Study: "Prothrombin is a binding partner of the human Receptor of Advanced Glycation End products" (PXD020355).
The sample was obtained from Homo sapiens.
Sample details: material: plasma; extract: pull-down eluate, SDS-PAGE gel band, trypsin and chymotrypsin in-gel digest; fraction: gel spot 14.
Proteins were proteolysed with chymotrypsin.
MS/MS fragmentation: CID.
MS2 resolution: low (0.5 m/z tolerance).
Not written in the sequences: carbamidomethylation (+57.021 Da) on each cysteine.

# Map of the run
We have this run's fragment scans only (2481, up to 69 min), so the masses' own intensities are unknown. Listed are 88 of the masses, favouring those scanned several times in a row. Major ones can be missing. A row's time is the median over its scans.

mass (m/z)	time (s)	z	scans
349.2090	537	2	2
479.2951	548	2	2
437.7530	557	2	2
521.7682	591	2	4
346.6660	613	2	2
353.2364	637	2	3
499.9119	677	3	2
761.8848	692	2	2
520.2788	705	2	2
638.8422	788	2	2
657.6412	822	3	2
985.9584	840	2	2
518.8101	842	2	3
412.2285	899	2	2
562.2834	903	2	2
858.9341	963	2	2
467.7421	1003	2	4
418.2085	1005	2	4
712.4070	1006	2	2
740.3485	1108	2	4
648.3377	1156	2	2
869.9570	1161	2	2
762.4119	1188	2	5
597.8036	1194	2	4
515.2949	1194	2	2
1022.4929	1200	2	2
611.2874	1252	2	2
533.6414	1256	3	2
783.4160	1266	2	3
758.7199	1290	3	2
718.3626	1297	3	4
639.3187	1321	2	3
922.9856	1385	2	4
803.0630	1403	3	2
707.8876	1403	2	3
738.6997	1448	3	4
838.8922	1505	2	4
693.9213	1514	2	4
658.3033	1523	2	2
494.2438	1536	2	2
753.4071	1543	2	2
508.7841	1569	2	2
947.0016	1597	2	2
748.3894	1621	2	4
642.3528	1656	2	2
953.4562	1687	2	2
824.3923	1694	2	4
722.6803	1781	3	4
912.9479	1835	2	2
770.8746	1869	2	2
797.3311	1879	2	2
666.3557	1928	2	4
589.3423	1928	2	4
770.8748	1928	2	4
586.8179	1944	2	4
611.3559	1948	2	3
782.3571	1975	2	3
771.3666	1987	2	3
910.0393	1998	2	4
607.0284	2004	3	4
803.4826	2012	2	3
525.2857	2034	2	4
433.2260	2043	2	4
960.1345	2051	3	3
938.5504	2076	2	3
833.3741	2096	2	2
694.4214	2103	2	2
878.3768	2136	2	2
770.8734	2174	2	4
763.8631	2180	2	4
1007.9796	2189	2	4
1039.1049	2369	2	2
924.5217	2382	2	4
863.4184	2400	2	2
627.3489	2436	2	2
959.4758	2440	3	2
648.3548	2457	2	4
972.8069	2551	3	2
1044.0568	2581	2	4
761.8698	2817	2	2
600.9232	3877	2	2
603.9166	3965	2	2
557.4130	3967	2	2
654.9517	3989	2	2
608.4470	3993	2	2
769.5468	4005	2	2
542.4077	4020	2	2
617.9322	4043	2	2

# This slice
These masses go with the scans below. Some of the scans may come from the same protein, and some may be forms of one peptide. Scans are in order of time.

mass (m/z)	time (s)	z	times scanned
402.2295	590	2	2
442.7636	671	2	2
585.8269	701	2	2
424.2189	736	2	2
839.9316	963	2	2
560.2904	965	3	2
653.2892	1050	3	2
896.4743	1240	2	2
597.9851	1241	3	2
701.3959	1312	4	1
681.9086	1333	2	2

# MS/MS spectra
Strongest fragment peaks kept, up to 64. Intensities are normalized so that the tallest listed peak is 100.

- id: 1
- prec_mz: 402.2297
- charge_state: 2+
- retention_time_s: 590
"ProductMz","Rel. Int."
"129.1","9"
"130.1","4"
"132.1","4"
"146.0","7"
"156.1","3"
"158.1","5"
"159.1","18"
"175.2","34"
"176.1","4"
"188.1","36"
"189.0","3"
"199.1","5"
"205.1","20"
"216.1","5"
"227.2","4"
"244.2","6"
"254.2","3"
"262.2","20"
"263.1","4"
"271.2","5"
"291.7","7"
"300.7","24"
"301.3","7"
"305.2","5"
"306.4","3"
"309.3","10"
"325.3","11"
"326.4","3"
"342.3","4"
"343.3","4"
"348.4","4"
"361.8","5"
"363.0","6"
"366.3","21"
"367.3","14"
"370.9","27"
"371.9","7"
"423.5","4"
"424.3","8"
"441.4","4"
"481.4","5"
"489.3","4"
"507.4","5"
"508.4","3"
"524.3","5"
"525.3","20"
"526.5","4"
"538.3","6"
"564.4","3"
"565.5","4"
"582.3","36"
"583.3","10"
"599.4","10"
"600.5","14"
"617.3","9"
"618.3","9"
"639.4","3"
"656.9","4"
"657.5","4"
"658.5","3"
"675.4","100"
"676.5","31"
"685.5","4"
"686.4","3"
Fragment assignments: 205.1 -> y1+ +W; 262.2 -> y2+ +G; 618.3 -> y5+ +RVT; 675.4 -> y6+ +G; 342.3 -> b3+ +KGR; 441.4 -> b4+ +V; 599.4 -> b6+ +TG; 188.1 -> y1-NH3+; 325.3 -> b3-NH3+; 424.3 -> b4-NH3+; 524.3 -> b5-H2O+; 525.3 -> b5-NH3+; 582.3 -> b6-NH3+; 158.1 -> a2+; 300.7 -> y5-H2O++ or b6++; 159.1 -> W immonium; 526.5 -> b5-NH3+ 13C; 583.3 -> b6-NH3+ 13C; 676.5 -> y6+ 13C
Candidate: KGRVTGW (prob. 99%)
From: Prothrombin (F2, P00734)

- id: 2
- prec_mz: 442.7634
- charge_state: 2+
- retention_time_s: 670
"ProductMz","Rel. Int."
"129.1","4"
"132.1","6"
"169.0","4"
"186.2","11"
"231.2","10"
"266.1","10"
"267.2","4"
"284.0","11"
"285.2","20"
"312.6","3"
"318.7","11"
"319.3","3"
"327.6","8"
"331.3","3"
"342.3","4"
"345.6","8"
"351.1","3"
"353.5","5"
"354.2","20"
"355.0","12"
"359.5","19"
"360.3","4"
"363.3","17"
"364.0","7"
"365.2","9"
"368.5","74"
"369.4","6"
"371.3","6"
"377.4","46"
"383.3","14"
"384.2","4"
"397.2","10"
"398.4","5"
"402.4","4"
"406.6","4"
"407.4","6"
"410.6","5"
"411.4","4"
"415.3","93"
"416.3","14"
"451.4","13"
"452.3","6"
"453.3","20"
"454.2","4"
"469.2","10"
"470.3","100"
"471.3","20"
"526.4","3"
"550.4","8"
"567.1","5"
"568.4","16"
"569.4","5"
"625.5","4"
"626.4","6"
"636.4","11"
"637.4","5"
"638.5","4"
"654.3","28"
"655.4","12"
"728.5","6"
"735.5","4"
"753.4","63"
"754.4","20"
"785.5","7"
Fragment assignments: 132.1 -> y1+ +L; 231.2 -> y2+ +V; 415.3 -> y4+ +PS; 728.5 -> y7+ +KGQ; 785.5 -> y8+ +G; 285.2 -> b3+ +VGK; 342.3 -> b4+ +G; 470.3 -> b5+ +Q; 654.3 -> b7+ +PS; 753.4 -> b8+ +V; 377.4 -> b8++; 397.2 -> y4-H2O+; 453.3 -> b5-NH3+; 550.4 -> b6-NH3+; 636.4 -> b7-H2O+; 735.5 -> b8-H2O+; 129.1 -> a2+; 626.4 -> a7+; 416.3 -> y4+ 13C; 454.2 -> b5-NH3+ 13C; 471.3 -> b5+ 13C; 655.4 -> b7+ 13C; 754.4 -> b8+ 13C
Candidate: VGKGQPSVL (prob. 99%)
From: Prothrombin (F2, P00734)

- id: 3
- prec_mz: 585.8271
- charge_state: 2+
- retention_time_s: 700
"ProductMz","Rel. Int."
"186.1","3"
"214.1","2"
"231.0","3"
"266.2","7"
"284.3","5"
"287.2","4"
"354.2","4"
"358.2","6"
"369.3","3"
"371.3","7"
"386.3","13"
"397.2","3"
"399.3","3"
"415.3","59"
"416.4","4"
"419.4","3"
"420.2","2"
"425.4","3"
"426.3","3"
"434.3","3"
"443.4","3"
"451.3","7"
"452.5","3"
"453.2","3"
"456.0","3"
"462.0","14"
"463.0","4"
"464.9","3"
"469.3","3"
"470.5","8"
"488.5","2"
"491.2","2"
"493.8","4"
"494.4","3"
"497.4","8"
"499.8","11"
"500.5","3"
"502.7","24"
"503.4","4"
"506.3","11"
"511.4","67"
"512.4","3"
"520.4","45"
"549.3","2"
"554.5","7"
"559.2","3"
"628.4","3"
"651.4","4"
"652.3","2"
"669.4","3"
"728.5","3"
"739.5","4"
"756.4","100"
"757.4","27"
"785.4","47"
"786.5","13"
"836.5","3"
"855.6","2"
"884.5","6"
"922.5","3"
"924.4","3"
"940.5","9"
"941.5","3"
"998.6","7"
Relative to scan 2, the neutral mass is about 286.13 Da heavier. Recurring here: scan 2's y4+, y7+ and y8+. Moved by the same mass, divided by the ion's charge: scan 2's b4+ to 628.4 (b7+ here), b5+ to 756.4 (b8+ here), b7+ to 940.5 (b10+ here), b8++ to 520.4 (b11++ here).
Fragment assignments: 415.3 -> y4+; 728.5 -> y7+ +KGQ; 785.4 -> y8+ +G; 884.5 -> y9+ +V; 998.6 -> y10+ +N; 499.8 -> y10++; 287.2 -> b3+ +TAN; 386.3 -> b4+ +V; 628.4 -> b7+ +GKG; 756.4 -> b8+ +Q; 940.5 -> b10+ +PS; 520.4 -> b11++ +V; 397.2 -> y4-H2O+; 369.3 -> b4-NH3+; 426.3 -> b5-NH3+; 922.5 -> b10-H2O+; 511.4 -> b11-H2O++; 358.2 -> a4+; 416.4 -> y4+ 13C; 757.4 -> b8+ 13C; 786.5 -> y8+ 13C; 941.5 -> b10+ 13C
Candidate: TANVGKGQPSVL (prob. 99%)
From: Prothrombin (F2, P00734)

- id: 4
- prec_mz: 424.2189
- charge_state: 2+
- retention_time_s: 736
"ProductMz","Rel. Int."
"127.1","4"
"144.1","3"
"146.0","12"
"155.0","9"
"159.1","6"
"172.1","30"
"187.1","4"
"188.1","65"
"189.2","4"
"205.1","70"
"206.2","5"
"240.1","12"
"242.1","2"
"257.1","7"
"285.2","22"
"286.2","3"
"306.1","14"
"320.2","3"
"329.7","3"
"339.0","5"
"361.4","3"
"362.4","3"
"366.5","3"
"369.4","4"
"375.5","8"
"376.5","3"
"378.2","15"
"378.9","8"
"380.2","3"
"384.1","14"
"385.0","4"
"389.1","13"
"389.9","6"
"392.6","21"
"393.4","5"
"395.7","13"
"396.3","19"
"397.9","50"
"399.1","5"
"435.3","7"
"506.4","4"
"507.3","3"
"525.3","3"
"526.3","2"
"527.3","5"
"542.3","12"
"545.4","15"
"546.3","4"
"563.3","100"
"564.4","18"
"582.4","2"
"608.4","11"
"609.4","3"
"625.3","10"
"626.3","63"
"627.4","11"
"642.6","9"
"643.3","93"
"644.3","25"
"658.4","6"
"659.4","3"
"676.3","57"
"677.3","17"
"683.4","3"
Fragment assignments: 205.1 -> y1+ +W; 306.1 -> y2+ +T; 435.3 -> y3+ +E; 563.3 -> y4+ +K; 676.3 -> y5+ +L; 395.7 -> y6++ +N; 172.1 -> b2+ +GN; 285.2 -> b3+ +L; 542.3 -> b5+ +KE; 643.3 -> b6+ +T; 187.1 -> y1-H2O+; 658.4 -> y5-H2O+; 155.0 -> b2-NH3+; 525.3 -> b5-NH3+; 625.3 -> b6-H2O+; 626.3 -> b6-NH3+; 144.1 -> a2+; 257.1 -> a3+; 159.1 -> W immonium; 564.4 -> y4+ 13C; 627.4 -> b6-NH3+ 13C; 644.3 -> b6+ 13C; 677.3 -> y5+ 13C
Candidate: GNLKETW (prob. 99%)
From: Prothrombin (F2, P00734)

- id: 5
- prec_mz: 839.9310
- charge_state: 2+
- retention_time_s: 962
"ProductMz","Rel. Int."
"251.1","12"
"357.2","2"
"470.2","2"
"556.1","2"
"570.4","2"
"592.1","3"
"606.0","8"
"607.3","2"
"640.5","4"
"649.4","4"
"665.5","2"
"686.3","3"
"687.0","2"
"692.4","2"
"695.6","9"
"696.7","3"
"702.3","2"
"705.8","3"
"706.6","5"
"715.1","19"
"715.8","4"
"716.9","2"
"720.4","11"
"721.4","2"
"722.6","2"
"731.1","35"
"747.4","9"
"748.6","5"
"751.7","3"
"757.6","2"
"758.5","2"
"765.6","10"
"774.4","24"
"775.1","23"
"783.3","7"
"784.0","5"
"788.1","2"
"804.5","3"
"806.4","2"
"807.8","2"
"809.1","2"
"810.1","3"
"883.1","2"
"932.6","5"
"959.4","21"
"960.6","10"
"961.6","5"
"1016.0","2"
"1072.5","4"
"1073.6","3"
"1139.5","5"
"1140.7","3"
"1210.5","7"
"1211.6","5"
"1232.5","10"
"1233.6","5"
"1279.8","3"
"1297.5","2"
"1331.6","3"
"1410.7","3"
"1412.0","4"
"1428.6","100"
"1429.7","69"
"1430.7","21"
Fragment assignments: 747.4 -> y7+; 959.4 -> y9+ +PD; 1072.5 -> y10+ +L; 1232.5 -> y11+ +C; 1331.6 -> y12+ +V; 1428.6 -> y13+ +P; 715.1 -> y13++; 251.1 -> b2+ +IH; 607.3 -> b5+ +PVC; 720.4 -> b6+ +L; 932.6 -> b8+ +PD; 695.6 -> b12++; 731.1 -> b13++ +A; 1410.7 -> y13-H2O+; 702.3 -> b6-H2O+; 692.4 -> a6+; 774.4 -> b14++ or y14-H2O++; 721.4 -> b6+ 13C; 960.6 -> y9+ 13C; 1073.6 -> y10+ 13C; 1233.6 -> y11+ 13C; 1429.7 -> y13+ 13C
Candidate: IHPVCLPDRETAASL (prob. 99%)
From: Prothrombin (F2, P00734)

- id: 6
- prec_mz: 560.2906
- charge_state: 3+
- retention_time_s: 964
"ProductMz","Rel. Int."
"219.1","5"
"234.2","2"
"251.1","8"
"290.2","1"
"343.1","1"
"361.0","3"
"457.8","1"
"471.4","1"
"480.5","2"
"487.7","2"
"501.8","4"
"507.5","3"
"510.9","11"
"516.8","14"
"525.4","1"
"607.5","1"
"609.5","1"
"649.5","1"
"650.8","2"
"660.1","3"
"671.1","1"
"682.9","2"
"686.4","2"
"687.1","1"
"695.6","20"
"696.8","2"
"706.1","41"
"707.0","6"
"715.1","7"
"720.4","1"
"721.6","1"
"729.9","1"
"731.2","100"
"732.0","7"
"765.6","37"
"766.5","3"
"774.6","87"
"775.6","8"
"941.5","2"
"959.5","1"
The same neutral mass as scan 5, in a different charge state and at about the same time. Shared peaks include scan 5's b2+, b12++, b13++ and y13++.
Fragment assignments: 219.1 -> y2+ +SL; 480.5 -> y9++; 715.1 -> y13++; 251.1 -> b2+ +IH; 660.1 -> b11++; 695.6 -> b12++ +A; 731.2 -> b13++ +A; 774.6 -> b14++ +S; 941.5 -> y9-H2O+; 706.1 -> y13-H2O++; 765.6 -> b14-H2O++; 510.9 -> b14-H2O+++ or b14-NH3+++; 516.8 -> b14+++ or y14-H2O+++
Candidate: IHPVCLPDRETAASL (prob. 99%)
From: Prothrombin (F2, P00734)

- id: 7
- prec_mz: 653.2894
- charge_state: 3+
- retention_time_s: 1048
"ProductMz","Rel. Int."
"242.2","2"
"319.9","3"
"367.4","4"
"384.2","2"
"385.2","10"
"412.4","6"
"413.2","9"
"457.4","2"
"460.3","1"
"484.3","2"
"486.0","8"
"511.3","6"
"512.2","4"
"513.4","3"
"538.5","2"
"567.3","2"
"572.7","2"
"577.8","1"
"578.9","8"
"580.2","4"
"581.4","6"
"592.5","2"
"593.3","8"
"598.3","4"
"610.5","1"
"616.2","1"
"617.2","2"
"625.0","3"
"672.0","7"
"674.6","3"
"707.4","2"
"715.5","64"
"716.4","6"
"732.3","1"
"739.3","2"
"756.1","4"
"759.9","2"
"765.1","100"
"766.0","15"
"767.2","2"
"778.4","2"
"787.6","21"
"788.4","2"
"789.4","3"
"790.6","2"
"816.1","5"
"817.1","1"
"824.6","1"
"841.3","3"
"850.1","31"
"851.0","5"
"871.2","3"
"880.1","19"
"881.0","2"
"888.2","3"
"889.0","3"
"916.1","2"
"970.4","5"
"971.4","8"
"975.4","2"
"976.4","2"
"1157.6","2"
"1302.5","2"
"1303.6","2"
Fragment assignments: 319.9 -> y5++; 457.4 -> y7++ +CD; 970.4 -> y8+ +G; 578.9 -> y10++ +GE; 672.0 -> y11++ +W; 715.5 -> y12++ +S; 765.1 -> y13++ +V; 850.1 -> y15++ +GI; 889.0 -> b16++; 413.2 -> b4-NH3+; 511.3 -> b5-H2O+; 598.3 -> b6-H2O+; 971.4 -> b9-NH3+; 1302.5 -> b12-H2O+; 787.6 -> b14-H2O++; 880.1 -> b16-H2O++; 1303.6 -> b12-H2O+ 13C
Candidate: QMGIVSWGEGCDRDGKY (prob. 99%)
From: Prothrombin (F2, P00734)

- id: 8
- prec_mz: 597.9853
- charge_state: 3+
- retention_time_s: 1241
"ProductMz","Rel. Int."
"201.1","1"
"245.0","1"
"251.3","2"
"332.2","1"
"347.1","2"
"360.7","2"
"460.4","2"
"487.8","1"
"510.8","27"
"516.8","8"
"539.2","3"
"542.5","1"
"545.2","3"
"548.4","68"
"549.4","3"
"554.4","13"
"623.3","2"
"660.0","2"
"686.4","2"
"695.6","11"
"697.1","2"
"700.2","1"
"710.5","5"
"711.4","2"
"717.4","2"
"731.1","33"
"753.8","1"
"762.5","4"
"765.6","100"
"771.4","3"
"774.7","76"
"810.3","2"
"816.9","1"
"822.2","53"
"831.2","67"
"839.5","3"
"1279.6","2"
Compared with scan 6, the neutral mass is about 113.08 Da heavier. Recurring here: that scan's b11++, b12++, b13++ and b14++. Moved by the same mass, divided by the ion's charge: that scan's y13++ to 771.4 (y14++ here).
Fragment assignments: 771.4 -> y14++; 360.7 -> b6++; 545.2 -> b9++ +PDR; 660.0 -> b11++ +ET; 695.6 -> b12++ +A; 731.1 -> b13++ +A; 774.7 -> b14++ +S; 516.8 -> b14+++; 831.2 -> b15++ +L; 762.5 -> y14-H2O++; 765.6 -> b14-H2O++; 510.8 -> b14-H2O+++; 822.2 -> b15-H2O++; 554.4 -> b15+++ or y15-H2O+++
Candidate: IHPVCLPDRETAASLL (prob. 99%)
From: Prothrombin (F2, P00734)

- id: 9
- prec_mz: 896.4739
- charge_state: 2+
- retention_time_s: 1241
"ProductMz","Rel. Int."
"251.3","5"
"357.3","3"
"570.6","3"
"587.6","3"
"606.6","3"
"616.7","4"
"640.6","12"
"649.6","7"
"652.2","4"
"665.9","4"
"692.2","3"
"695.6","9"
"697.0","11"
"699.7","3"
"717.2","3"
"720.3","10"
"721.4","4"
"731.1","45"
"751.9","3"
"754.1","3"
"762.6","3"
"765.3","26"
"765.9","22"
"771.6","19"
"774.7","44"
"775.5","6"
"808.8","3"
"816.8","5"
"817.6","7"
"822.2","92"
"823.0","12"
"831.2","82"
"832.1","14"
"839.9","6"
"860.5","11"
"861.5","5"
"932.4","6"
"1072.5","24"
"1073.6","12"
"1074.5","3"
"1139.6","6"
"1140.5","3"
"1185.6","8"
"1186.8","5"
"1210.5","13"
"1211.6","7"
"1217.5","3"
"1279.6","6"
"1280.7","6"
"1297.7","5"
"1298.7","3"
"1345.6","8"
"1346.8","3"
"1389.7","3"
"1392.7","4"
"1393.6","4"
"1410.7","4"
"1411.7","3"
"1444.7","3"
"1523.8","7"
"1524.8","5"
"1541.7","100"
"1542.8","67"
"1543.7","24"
The same neutral mass as scan 8, in a different charge state and at about the same time. Recurring here: scan 8's b12++, b13++, b14++ and y14++.
Fragment assignments: 860.5 -> y8+; 1072.5 -> y10+ +PD; 1185.6 -> y11+ +L; 1345.6 -> y12+ +C; 1444.7 -> y13+ +V; 1541.7 -> y14+ +P; 771.6 -> y14++; 839.9 -> y15++ +H; 720.3 -> b6+; 817.6 -> b7+ +P; 932.4 -> b8+ +D; 1217.5 -> b10+ +RE; 1389.7 -> b12+ +TA; 695.6 -> b12++; 731.1 -> b13++ +A; 774.7 -> b14++ +S; 1523.8 -> y14-H2O+; 831.2 -> b15++ or y15-H2O++; 721.4 -> b6+ 13C; 861.5 -> y8+ 13C; 1073.6 -> y10+ 13C; 1346.8 -> y12+ 13C; 1542.8 -> y14+ 13C
Candidate: IHPVCLPDRETAASLL (prob. 99%)
From: Prothrombin (F2, P00734)

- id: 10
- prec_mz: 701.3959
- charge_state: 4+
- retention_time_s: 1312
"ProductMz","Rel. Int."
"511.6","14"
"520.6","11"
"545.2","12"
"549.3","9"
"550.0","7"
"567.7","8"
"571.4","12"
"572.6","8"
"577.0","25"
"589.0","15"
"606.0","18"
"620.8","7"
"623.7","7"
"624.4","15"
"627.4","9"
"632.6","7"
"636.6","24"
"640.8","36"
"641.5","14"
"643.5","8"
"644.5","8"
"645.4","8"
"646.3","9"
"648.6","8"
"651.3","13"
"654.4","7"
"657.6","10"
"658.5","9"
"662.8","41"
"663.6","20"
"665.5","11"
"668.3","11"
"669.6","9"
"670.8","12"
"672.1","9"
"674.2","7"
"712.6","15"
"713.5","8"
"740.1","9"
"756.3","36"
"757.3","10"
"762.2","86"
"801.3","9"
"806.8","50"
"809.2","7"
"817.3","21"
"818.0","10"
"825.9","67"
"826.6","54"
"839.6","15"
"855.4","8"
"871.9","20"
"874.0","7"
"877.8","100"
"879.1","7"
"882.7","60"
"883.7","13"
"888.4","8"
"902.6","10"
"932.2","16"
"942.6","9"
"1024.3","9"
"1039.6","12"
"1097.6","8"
Fragment assignments: 1097.6 -> y9+; 606.0 -> y10++ +L; 662.8 -> y11++ +N; 712.6 -> y12++ +V; 762.2 -> y13++ +V; 825.9 -> y14++ +Q; 882.7 -> y15++ +L; 932.2 -> y16++ +V; 1024.3 -> y18++ +PS; 806.8 -> y22+++; 877.8 -> y24+++ +NV; 571.4 -> b6+; 756.3 -> b8+ +GQ; 1039.6 -> b11+ +PSV; 577.0 -> b12++ +L; 640.8 -> b13++ +Q; 740.1 -> b15++ +VV; 757.3 -> b8+ 13C
Candidate: TANVGKGQPSVLQVVNLPIVERPVCK (prob. 99%)
From: Prothrombin (F2, P00734)

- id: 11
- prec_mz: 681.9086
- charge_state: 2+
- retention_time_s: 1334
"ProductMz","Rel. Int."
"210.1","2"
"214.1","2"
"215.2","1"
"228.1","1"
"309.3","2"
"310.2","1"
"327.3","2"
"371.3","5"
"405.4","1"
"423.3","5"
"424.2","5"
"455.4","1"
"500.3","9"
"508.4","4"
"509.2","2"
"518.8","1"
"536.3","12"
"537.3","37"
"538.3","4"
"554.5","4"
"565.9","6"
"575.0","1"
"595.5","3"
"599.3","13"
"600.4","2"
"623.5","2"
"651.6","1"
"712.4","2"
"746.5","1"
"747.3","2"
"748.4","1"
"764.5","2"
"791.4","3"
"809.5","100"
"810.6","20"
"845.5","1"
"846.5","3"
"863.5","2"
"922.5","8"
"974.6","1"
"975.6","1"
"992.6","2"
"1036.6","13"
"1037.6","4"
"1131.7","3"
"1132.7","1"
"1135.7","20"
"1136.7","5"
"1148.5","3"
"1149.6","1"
Fragment assignments: 371.3 -> y3+ +RPV; 500.3 -> y4+ +E; 599.3 -> y5+ +V; 809.5 -> y7+ +PI; 922.5 -> y8+ +L; 1036.6 -> y9+ +N; 1135.7 -> y10+ +V; 327.3 -> b3+ +QVV; 554.5 -> b5+ +NL; 764.5 -> b7+ +PI; 863.5 -> b8+ +V; 992.6 -> b9+ +E; 1148.5 -> b10+ +R; 791.4 -> y7-H2O+; 423.3 -> b4-H2O+; 536.3 -> b5-H2O+; 537.3 -> b5-NH3+; 746.5 -> b7-H2O+; 747.3 -> b7-NH3+; 845.5 -> b8-H2O+; 846.5 -> b8-NH3+; 1131.7 -> b10-NH3+; 538.3 -> b5-NH3+ 13C; 600.4 -> y5+ 13C; 748.4 -> b7-NH3+ 13C; 810.6 -> y7+ 13C; 1037.6 -> y9+ 13C; 1132.7 -> b10-NH3+ 13C; 1136.7 -> y10+ 13C; 1149.6 -> b10+ 13C
Candidate: QVVNLPIVERPV (prob. 50%) / QVVNLPLVERPV (prob. 50%)
From: Prothrombin (F2, P00734)

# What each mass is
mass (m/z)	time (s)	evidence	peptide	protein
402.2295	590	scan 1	KGRVTGW	F2
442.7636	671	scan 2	VGKGQPSVL	F2
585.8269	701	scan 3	TANVGKGQPSVL	F2
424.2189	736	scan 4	GNLKETW	F2
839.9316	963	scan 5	IHPVCLPDRETAASL	F2
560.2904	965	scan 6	IHPVCLPDRETAASL	F2
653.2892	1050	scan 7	QMGIVSWGEGCDRDGKY	F2
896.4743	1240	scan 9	IHPVCLPDRETAASLL	F2
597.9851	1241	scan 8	IHPVCLPDRETAASLL	F2
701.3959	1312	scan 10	TANVGKGQPSVLQVVNLPIVERPVCK	F2
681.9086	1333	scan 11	QVVNLPIVERPV (I or L uncertain)	F2

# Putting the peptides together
- Scans 1, 2, 3, 4, 5, 6, 7, 8, 9, 10 and 11: 9 peptides of Prothrombin (F2, P00734). These scans cover residues 478-493, 498-537 and 584-600 of its 622 residues.